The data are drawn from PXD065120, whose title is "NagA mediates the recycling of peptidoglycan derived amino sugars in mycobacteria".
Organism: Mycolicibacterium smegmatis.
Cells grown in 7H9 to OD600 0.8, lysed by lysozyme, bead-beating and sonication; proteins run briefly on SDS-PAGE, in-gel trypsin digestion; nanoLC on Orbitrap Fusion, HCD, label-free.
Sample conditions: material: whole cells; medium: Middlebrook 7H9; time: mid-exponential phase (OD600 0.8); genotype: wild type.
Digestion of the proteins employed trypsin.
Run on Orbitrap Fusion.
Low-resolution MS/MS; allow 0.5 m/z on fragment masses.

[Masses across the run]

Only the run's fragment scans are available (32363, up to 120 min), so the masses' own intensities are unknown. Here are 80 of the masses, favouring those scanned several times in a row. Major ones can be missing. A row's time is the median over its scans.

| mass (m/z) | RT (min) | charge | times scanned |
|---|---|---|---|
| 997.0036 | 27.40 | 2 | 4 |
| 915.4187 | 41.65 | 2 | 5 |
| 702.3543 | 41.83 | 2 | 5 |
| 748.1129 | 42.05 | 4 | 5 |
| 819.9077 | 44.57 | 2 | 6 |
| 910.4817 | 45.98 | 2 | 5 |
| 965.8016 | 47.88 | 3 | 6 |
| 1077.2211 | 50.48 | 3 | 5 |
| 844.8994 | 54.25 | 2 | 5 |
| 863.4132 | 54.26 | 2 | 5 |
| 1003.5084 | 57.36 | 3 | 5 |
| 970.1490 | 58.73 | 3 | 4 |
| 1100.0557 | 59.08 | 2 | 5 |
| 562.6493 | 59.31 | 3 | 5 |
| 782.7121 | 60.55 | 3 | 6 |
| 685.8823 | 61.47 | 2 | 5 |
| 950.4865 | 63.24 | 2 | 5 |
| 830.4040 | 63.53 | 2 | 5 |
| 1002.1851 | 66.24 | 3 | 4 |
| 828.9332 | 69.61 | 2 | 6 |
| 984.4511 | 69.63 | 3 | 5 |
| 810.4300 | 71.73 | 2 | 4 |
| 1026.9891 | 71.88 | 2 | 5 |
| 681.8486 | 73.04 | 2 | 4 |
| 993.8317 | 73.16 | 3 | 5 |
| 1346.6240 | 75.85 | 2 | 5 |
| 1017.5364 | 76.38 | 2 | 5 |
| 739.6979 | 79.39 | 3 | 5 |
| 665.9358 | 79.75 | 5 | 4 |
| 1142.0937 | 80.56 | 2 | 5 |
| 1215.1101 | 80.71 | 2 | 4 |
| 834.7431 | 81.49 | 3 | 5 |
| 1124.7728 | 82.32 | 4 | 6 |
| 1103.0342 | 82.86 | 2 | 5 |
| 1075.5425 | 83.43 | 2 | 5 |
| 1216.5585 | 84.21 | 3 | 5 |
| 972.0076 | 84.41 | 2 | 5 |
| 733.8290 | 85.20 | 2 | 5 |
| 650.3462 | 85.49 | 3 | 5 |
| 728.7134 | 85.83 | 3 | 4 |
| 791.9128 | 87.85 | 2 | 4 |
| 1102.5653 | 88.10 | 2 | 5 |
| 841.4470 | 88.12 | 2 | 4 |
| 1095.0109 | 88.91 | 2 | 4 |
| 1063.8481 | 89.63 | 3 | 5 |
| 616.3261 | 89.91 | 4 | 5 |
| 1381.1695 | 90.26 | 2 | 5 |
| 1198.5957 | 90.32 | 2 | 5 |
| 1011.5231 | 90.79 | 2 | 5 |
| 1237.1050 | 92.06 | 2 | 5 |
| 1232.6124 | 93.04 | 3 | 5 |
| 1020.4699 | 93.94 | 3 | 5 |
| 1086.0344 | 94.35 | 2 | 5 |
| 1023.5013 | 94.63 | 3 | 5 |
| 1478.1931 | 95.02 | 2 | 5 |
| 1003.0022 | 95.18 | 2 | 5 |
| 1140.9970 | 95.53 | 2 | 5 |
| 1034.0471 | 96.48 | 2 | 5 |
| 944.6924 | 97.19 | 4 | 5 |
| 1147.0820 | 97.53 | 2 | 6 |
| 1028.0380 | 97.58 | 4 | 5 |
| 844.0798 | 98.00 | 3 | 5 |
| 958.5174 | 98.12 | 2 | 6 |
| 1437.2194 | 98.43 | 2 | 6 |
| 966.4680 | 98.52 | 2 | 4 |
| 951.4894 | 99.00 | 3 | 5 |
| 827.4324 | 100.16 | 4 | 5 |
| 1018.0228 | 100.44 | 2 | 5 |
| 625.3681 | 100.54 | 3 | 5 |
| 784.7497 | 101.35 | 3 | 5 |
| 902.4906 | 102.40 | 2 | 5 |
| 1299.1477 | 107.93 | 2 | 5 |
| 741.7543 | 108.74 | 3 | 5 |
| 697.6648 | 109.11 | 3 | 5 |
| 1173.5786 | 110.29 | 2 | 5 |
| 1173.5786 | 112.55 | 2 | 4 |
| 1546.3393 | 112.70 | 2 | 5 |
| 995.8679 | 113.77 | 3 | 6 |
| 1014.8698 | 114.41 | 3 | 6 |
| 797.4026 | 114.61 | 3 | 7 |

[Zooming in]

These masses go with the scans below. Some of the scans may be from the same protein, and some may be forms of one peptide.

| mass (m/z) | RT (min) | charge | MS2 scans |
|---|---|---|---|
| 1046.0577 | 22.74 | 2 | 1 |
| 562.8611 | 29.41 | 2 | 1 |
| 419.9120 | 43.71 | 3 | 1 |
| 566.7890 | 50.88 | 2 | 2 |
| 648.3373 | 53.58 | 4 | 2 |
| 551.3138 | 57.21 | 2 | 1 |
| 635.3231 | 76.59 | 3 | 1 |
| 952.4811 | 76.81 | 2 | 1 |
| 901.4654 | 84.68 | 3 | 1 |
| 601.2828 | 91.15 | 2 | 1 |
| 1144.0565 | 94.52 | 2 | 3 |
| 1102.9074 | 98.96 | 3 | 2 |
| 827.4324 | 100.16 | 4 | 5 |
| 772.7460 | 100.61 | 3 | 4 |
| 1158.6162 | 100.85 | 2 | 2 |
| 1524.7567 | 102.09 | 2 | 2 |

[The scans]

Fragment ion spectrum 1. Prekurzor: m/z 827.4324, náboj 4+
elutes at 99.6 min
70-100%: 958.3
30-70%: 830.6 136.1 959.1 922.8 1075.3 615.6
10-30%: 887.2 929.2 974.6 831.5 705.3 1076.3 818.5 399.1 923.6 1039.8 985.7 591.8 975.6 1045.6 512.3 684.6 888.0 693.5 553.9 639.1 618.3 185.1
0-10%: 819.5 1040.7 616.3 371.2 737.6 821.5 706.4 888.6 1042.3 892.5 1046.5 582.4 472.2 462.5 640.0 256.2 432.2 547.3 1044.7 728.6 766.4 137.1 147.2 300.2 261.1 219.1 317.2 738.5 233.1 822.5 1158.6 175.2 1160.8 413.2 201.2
Annotated peaks: [(147.2, "y1"), (317.2, "y3"), (432.2, "y4"), (618.3, "y6"), (705.3, "y7"), (818.5, "y8"), (974.6, "y10"), (1045.6, "y11"), (462.5, "b9++"), (737.6, "b15++"), (830.6, "b17++"), (887.2, "b18++"), (591.8, "b18+++"), (922.8, "b19++"), (958.3, "b20++"), (639.1, "b20+++"), (1039.8, "b21++"), (693.5, "b21+++"), (1075.3, "b22++"), (300.2, "y3-NH3"), (821.5, "b17-H2O++"), (615.6, "y13++ or b19+++"), (136.1, "immonium Y"), (706.4, "y7 isotope"), (819.5, "y8 isotope"), (975.6, "y10 isotope"), (1046.5, "y11 isotope")]
Sequence: RGHSAAETIVAGHSVGEIAAYAIAGVISADDAVK
Match confidence: 99%
Source protein: Malonyl CoA-acyl carrier protein transacylase (fabD, A0R0B2)

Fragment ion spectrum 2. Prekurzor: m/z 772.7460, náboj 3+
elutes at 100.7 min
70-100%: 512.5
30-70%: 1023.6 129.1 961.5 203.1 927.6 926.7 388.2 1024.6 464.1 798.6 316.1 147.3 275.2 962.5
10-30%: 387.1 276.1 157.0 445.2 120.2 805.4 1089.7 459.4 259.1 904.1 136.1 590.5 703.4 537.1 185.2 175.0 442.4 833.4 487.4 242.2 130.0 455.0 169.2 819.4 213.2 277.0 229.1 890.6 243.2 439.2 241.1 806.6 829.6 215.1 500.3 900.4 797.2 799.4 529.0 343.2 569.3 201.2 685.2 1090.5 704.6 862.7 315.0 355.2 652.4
Annotated peaks: [(147.3, "y1"), (388.2, "y4"), (487.4, "y5"), (829.6, "y9"), (926.7, "y10"), (464.1, "y10++"), (1023.6, "y11"), (512.5, "y11++"), (805.4, "b8"), (129.1, "y1-H2O"), (201.2, "y2-NH3"), (900.4, "b9-H2O"), (120.2, "immonium F"), (806.6, "b8 isotope"), (1024.6, "y11 isotope")]
Sequence: FQNAESAGIVEFPPAGTLVGIAK
Match confidence: 90%
Source protein: Malonyl CoA-acyl carrier protein transacylase (fabD, A0R0B2)

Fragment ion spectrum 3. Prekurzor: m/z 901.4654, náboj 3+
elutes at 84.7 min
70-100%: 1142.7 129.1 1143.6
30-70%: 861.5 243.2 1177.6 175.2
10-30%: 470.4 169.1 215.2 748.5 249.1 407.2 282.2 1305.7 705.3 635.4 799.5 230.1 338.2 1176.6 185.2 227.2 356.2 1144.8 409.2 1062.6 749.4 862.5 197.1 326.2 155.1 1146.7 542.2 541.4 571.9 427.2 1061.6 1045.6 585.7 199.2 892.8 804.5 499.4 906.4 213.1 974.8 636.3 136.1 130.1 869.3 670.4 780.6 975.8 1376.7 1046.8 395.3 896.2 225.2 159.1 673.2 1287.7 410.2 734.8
Annotated peaks: [(175.2, "y1"), (407.2, "y3"), (635.4, "y5"), (748.5, "y6"), (861.5, "y7"), (974.8, "y8"), (1045.6, "y9"), (1142.7, "y10"), (571.9, "y10++"), (906.4, "b7"), (249.1, "a2"), (749.4, "y6 isotope"), (862.5, "y7 isotope"), (1046.8, "y9 isotope"), (1143.6, "y10 isotope")]
Sequence: EFDNEDRPLSAGTKPALLIIDMTR
Match confidence: 90%
Source protein: Isochorismatase hydrolase (MSMEI_4027, I7FGE6)

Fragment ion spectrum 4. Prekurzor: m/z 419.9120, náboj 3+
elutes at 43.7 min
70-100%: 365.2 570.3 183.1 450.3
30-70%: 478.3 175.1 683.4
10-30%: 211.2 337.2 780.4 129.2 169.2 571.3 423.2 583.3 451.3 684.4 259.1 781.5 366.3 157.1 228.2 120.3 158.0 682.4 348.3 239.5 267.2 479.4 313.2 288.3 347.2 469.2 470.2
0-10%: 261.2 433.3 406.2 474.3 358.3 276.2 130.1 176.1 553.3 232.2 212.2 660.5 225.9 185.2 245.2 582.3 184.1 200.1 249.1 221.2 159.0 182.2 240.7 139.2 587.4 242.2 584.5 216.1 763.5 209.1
Annotated peaks: [(175.1, "y1"), (276.2, "y2"), (423.2, "y3"), (570.3, "y4"), (683.4, "y5"), (780.4, "y6"), (228.2, "b2"), (365.2, "b3"), (183.1, "b3++"), (478.3, "b4"), (288.3, "b5++"), (157.1, "y1-H2O"), (259.1, "y2-NH3"), (406.2, "y3-NH3"), (553.3, "y4-NH3"), (211.2, "b2-NH3"), (347.2, "b3-H2O"), (129.2, "a1"), (200.1, "a2"), (337.2, "a3"), (450.3, "a4"), (366.3, "b3 isotope"), (479.4, "b4 isotope"), (571.3, "y4 isotope"), (684.4, "y5 isotope"), (781.5, "y6 isotope")]
Sequence: RAHLPIFFTR
Match confidence: 99%
Source protein: Isochorismatase hydrolase (MSMEI_4027, I7FGE6)

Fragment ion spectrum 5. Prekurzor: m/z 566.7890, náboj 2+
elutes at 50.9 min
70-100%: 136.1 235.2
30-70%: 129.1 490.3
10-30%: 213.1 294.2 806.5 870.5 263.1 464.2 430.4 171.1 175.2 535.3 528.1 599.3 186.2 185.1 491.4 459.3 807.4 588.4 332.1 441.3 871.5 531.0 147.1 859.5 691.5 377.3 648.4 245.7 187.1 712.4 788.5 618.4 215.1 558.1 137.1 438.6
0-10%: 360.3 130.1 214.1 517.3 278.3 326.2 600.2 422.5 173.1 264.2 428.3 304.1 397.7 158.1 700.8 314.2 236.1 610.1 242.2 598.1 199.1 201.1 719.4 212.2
Annotated peaks: [(147.1, "y1"), (294.2, "y2"), (441.3, "y3"), (528.1, "y4"), (599.3, "y5"), (712.4, "y6"), (870.5, "y8"), (263.1, "b2"), (129.1, "y1-H2O"), (332.1, "b3-H2O"), (235.2, "a2"), (517.3, "y9++ or b5-NH3"), (558.1, "precursor-H2O++"), (136.1, "immonium Y"), (871.5, "y8 isotope")]
Sequence: VYSALASFM[Oxidation]K
Match confidence: 99%
Source protein: Lipolytic enzyme, G-D-S-L (MSMEG_6317, A0R5U7)

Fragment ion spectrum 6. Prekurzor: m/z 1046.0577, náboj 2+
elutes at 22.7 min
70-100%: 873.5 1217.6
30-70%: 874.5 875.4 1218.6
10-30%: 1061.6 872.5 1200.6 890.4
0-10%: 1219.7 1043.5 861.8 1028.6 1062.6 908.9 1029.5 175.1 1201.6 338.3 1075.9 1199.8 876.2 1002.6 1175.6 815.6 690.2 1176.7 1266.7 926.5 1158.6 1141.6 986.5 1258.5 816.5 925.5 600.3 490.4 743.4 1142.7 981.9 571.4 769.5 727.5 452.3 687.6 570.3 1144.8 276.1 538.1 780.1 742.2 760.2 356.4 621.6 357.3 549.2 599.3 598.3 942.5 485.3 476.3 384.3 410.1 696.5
Annotated peaks: [(175.1, "y1"), (338.3, "b3-H2O")]
Sequence: EIIELNGPDIYRTTTVTR
Match confidence: 90%
Source protein: Membrane-associated serine protease (MSMEI_6024, I7GFH5)

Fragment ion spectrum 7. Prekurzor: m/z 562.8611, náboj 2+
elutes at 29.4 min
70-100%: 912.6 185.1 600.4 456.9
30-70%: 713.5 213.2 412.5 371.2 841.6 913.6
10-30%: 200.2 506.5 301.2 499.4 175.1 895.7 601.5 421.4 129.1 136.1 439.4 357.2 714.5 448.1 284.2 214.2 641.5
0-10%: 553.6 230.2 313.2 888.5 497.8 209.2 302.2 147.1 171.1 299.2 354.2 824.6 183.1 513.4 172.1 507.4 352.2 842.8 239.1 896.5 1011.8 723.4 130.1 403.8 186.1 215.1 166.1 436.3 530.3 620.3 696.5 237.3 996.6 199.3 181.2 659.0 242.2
Annotated peaks: [(175.1, "y1"), (371.2, "y3"), (499.4, "y4"), (600.4, "y5"), (713.5, "y6"), (357.2, "y6++"), (841.6, "y7"), (421.4, "y7++"), (912.6, "y8"), (456.9, "y8++"), (1011.8, "y9"), (506.5, "y9++"), (213.2, "b2"), (284.2, "b3"), (354.2, "y3-NH3"), (696.5, "y6-NH3"), (824.6, "y7-NH3"), (185.1, "a2"), (601.5, "y5 isotope"), (714.5, "y6 isotope"), (842.8, "y7 isotope"), (913.6, "y8 isotope")]
Sequence: LVAQLTKPVR
Match confidence: 99%
Source protein: Malonyl CoA-acyl carrier protein transacylase (fabD, A0R0B2)

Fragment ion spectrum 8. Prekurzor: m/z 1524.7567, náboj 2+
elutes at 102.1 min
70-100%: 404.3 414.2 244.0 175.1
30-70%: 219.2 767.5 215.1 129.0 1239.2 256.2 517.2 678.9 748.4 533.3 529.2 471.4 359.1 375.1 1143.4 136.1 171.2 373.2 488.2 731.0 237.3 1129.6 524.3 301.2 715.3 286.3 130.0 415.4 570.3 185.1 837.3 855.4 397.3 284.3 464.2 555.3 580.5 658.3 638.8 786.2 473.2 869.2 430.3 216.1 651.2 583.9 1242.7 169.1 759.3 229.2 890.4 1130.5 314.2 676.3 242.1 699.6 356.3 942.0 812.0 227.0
Annotated peaks: [(175.1, "y1"), (404.3, "y4"), (517.2, "y5"), (759.3, "y7"), (1143.4, "y11"), (1242.7, "y12"), (869.2, "y18++"), (219.2, "b2"), (136.1, "immonium Y")]
Sequence: AFVDSTYPTGWSPTGAPAVQANAELLSAAR
Match confidence: 90%
Source protein: Isochorismatase hydrolase (MSMEI_4027, I7FGE6)

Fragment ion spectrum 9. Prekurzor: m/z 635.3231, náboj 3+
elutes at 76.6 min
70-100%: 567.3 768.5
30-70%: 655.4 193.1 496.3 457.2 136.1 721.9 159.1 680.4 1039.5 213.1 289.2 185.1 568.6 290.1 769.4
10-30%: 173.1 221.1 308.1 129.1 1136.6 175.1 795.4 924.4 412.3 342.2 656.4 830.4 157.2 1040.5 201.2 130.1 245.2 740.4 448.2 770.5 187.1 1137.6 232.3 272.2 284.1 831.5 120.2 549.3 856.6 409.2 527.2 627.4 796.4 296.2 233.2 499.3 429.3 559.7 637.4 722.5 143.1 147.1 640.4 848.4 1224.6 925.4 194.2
Annotated peaks: [(175.1, "y1"), (409.2, "y3"), (496.3, "y4"), (567.3, "y5"), (680.4, "y6"), (795.4, "y7"), (924.4, "y8"), (1039.5, "y9"), (1136.6, "y10"), (568.6, "y10++"), (412.3, "b3"), (499.3, "b4"), (655.4, "b6"), (768.5, "b7"), (1224.6, "b11"), (157.2, "y1-H2O"), (245.2, "y2-NH3"), (637.4, "b6-H2O"), (856.6, "b16-H2O++"), (627.4, "a6"), (120.2, "immonium F"), (159.1, "immonium W"), (656.4, "b6 isotope"), (769.4, "b7 isotope"), (796.4, "y7 isotope"), (925.4, "y8 isotope"), (1040.5, "y9 isotope"), (1137.6, "y10 isotope")]
Sequence: KPWSGVIPDEDLASFSR
Match confidence: 99%
Source protein: Isochorismatase hydrolase (MSMEI_4027, I7FGE6)

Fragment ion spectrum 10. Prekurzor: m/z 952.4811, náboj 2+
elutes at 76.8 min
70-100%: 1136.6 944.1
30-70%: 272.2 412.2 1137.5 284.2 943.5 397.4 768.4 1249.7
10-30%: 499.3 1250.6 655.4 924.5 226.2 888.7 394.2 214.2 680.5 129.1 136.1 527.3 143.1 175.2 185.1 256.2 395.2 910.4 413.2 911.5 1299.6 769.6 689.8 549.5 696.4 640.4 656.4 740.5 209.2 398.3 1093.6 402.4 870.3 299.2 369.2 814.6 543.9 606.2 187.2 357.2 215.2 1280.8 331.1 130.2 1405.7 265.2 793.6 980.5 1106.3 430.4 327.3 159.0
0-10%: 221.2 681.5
The same neutral mass as scan 9, at another charge and at about the same time. Recurring here: that scan's b3, b4, b6, b7, y1, y6, y8 and y10.
Annotated peaks: [(175.2, "y1"), (680.5, "y6"), (924.5, "y8"), (1136.6, "y10"), (1249.7, "y11"), (1405.7, "y13"), (888.7, "y16++"), (226.2, "b2"), (412.2, "b3"), (499.3, "b4"), (655.4, "b6"), (768.4, "b7"), (980.5, "b9"), (209.2, "b2-NH3"), (394.2, "b3-H2O"), (740.5, "a7"), (943.5, "precursor-H2O++"), (159.0, "immonium W"), (413.2, "b3 isotope"), (656.4, "b6 isotope"), (681.5, "y6 isotope"), (1137.5, "y10 isotope"), (1250.6, "y11 isotope")]
Sequence: KPWSGVIPDEDLASFSR
Match confidence: 99%
Source protein: Isochorismatase hydrolase (MSMEI_4027, I7FGE6)

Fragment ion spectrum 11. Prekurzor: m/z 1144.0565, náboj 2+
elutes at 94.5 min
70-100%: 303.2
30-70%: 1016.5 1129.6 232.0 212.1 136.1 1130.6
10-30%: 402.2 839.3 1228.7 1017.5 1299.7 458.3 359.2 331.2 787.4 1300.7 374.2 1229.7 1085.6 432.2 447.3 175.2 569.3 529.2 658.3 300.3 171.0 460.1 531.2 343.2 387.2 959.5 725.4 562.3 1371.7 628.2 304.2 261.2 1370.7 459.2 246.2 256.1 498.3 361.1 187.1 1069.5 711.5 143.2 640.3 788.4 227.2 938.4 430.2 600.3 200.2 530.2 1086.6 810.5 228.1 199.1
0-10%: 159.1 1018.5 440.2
Annotated peaks: [(175.2, "y1"), (246.2, "y2"), (359.2, "y3"), (458.3, "y4"), (658.3, "y6"), (787.4, "y7"), (959.5, "y9"), (1016.5, "y10"), (1129.6, "y11"), (1228.7, "y12"), (1299.7, "y13"), (1370.7, "y14"), (232.0, "b2"), (303.2, "b3"), (402.2, "b4"), (531.2, "b5"), (628.2, "b6"), (440.2, "y4-H2O"), (374.2, "a4"), (600.3, "a6"), (788.4, "y7 isotope"), (1017.5, "y10 isotope"), (1130.6, "y11 isotope"), (1229.7, "y12 isotope"), (1300.7, "y13 isotope")]
Sequence: AC[Carbamidomethyl]AVEPTGMAAVLGGDEAEVLAR
Match confidence: 99%
Source protein: Malonyl CoA-acyl carrier protein transacylase (fabD, A0R0B2)

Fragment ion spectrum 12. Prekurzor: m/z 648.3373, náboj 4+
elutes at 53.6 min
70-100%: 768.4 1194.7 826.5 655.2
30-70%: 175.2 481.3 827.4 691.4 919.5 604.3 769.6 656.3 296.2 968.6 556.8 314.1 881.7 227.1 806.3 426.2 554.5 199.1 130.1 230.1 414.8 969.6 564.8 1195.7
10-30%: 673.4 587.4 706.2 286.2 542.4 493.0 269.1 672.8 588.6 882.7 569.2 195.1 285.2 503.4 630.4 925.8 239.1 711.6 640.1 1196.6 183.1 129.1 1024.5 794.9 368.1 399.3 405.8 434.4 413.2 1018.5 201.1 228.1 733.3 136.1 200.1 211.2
Annotated peaks: [(175.2, "y1"), (426.2, "y4"), (554.5, "y5"), (655.2, "y6"), (768.4, "y7"), (968.6, "y9"), (1194.7, "y11"), (399.3, "y11+++"), (239.1, "b2"), (368.1, "b3"), (481.3, "b4"), (691.4, "b6"), (414.8, "b7++"), (556.8, "b10++"), (630.4, "b11++"), (806.3, "b22+++"), (673.4, "b6-H2O"), (211.2, "a2"), (881.7, "y8 or y16++"), (656.3, "y6 isotope"), (769.6, "y7 isotope"), (1195.7, "y11 isotope")]
Sequence: HTELPIHGVQFHPESILTQGGHR
Match confidence: 99%
Source protein: Anthranilate synthase component II trpG (trpG, I7FCA3)

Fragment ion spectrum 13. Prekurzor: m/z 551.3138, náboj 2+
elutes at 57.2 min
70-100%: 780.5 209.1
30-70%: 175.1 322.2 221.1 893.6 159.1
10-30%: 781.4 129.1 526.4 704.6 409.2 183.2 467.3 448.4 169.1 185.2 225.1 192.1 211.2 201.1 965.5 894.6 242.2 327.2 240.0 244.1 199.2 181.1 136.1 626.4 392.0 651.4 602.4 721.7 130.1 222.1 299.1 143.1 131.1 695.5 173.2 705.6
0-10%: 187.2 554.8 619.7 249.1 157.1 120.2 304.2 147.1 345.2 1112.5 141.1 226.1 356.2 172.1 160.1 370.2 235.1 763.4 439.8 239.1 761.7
Against scan 4, the neutral mass is about 156.10 Da lighter. The peaks in common include that scan's y1 and y6. Shifted by that mass: that scan's b3 to 209.1 (b2 here), b4 to 322.2 (b3 here).
Annotated peaks: [(175.1, "y1"), (780.5, "y6"), (893.6, "y7"), (209.1, "b2"), (322.2, "b3"), (157.1, "y1-H2O"), (763.4, "y6-NH3"), (304.2, "b3-H2O"), (181.1, "a2"), (651.4, "a6"), (120.2, "immonium F"), (781.4, "y6 isotope"), (894.6, "y7 isotope")]
Sequence: AHLPIFFTR
Match confidence: 90%
Source protein: Isochorismatase hydrolase (MSMEI_4027, I7FGE6)

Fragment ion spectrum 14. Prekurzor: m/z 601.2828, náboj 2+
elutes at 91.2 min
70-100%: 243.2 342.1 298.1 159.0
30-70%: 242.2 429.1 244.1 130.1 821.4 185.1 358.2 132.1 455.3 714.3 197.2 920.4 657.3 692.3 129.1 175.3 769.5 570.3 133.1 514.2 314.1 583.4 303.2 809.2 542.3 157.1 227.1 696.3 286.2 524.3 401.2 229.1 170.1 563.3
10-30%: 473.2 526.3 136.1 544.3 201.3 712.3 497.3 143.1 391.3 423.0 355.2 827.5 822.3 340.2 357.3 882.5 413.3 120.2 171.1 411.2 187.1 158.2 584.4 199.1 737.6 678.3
Annotated peaks: [(132.1, "y1"), (185.1, "b2"), (314.1, "b3"), (429.1, "b4"), (542.3, "b5"), (657.3, "b6"), (714.3, "b7"), (827.5, "b8"), (242.2, "y2-H2O"), (357.3, "y3-H2O"), (411.2, "b4-H2O"), (524.3, "b5-H2O"), (696.3, "b7-H2O"), (157.1, "a2"), (286.2, "a3")]
Sequence: SPEDLDGLDQL
Match confidence: 99%
Source protein: Malonyl CoA-acyl carrier protein transacylase (fabD, A0R0B2)

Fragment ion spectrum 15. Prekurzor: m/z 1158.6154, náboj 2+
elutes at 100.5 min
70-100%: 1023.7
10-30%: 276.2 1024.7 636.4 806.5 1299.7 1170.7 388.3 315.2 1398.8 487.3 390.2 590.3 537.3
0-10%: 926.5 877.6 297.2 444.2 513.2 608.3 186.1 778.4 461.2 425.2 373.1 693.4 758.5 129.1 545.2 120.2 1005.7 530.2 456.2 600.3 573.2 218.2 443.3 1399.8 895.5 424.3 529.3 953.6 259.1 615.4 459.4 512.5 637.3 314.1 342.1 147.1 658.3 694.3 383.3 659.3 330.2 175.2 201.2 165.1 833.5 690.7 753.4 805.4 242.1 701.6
The same neutral mass as scan 2, at another charge and at about the same time. Shared peaks include scan 2's b8, y1, y4, y5, y10, y11 and y11++.
Annotated peaks: [(147.1, "y1"), (218.2, "y2"), (388.3, "y4"), (487.3, "y5"), (600.3, "y6"), (758.5, "y8"), (926.5, "y10"), (1023.7, "y11"), (512.5, "y11++"), (1170.7, "y12"), (1299.7, "y13"), (1398.8, "y14"), (276.2, "b2"), (390.2, "b3"), (461.2, "b4"), (590.3, "b5"), (805.4, "b8"), (129.1, "y1-H2O"), (201.2, "y2-NH3"), (314.1, "y3-NH3"), (1005.7, "y11-H2O"), (259.1, "b2-NH3"), (373.1, "b3-NH3"), (443.3, "b4-H2O"), (444.2, "b4-NH3"), (573.2, "b5-NH3"), (1024.7, "y11 isotope"), (1399.8, "y14 isotope")]
Sequence: FQNAESAGIVEFPPAGTLVGIAK
Match confidence: 99%
Source protein: Malonyl CoA-acyl carrier protein transacylase (fabD, A0R0B2)

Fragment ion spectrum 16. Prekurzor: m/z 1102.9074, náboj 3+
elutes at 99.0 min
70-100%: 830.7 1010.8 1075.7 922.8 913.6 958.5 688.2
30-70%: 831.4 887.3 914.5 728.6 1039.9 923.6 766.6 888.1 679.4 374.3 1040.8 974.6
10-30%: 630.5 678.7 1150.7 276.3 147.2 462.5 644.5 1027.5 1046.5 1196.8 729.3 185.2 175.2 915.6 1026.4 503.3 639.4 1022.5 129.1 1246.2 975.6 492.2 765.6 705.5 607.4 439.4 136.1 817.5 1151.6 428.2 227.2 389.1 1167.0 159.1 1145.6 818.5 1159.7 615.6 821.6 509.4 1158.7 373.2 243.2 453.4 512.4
The same neutral mass as scan 1, at another charge. The peaks in common include that scan's b17++, b18++, b19++, b20+++, b21++, y1, y7 and y10.
Annotated peaks: [(147.2, "y1"), (705.5, "y7"), (974.6, "y10"), (1158.7, "y12"), (1010.8, "y21++"), (509.4, "b5"), (462.5, "b9++"), (1022.5, "b10"), (1150.7, "b12"), (644.5, "b13++"), (688.2, "b14++"), (830.7, "b17++"), (887.3, "b18++"), (922.8, "b19++"), (639.4, "b20+++"), (1039.9, "b21++"), (1027.5, "y11-H2O"), (821.6, "b17-H2O++"), (913.6, "b19-H2O++"), (129.1, "a1 or y1-H2O"), (615.6, "y13++ or b19+++"), (136.1, "immonium Y"), (975.6, "y10 isotope"), (1151.6, "b12 isotope")]
Sequence: RGHSAAETIVAGHSVGEIAAYAIAGVISADDAVK
Match confidence: 99%
Source protein: Malonyl CoA-acyl carrier protein transacylase (fabD, A0R0B2)

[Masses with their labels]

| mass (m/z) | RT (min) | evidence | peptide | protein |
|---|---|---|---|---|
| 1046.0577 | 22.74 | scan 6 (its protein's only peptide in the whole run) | EIIELNGPDIYRTTTVTR | Membrane-associated serine protease (I7GFH5) (rests on one peptide) |
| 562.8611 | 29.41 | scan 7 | LVAQLTKPVR | fabD |
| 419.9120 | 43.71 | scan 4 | RAHLPIFFTR | Isochorismatase hydrolase (I7FGE6) |
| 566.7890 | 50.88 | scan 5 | VYSALASFM[Oxidation]K | Lipolytic enzyme, G-D-S-L (A0R5U7) |
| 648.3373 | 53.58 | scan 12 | HTELPIHGVQFHPESILTQGGHR | trpG |
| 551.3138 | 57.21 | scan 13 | AHLPIFFTR | Isochorismatase hydrolase (I7FGE6) |
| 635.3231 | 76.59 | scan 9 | KPWSGVIPDEDLASFSR | Isochorismatase hydrolase (I7FGE6) |
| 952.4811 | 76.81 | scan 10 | KPWSGVIPDEDLASFSR | Isochorismatase hydrolase (I7FGE6) |
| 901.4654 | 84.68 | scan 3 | EFDNEDRPLSAGTKPALLIIDMTR | Isochorismatase hydrolase (I7FGE6) |
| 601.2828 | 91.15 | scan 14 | SPEDLDGLDQL | fabD |
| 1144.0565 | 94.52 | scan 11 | AC[Carbamidomethyl]AVEPTGMAAVLGGDEAEVLAR | fabD |
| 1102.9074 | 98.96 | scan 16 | RGHSAAETIVAGHSVGEIAAYAIAGVISADDAVK | fabD |
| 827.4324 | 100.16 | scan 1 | RGHSAAETIVAGHSVGEIAAYAIAGVISADDAVK | fabD |
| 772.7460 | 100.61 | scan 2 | FQNAESAGIVEFPPAGTLVGIAK | fabD |
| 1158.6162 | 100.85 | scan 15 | FQNAESAGIVEFPPAGTLVGIAK | fabD |
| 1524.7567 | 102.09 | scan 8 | AFVDSTYPTGWSPTGAPAVQANAELLSAAR | Isochorismatase hydrolase (I7FGE6) |

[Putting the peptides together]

- Scans 1, 2, 7, 11, 14, 15 and 16: 5 peptides of Malonyl CoA-acyl carrier protein transacylase (fabD, A0R0B2). These scans cover residues 62-95, 107-129, 224-233, 245-267 and 280-290 of its 290 residues.
- Scans 3, 4, 8, 9, 10 and 13: 5 peptides of Isochorismatase hydrolase (MSMEI_4027, I7FGE6). These scans cover residues 20-100 of its 252 residues.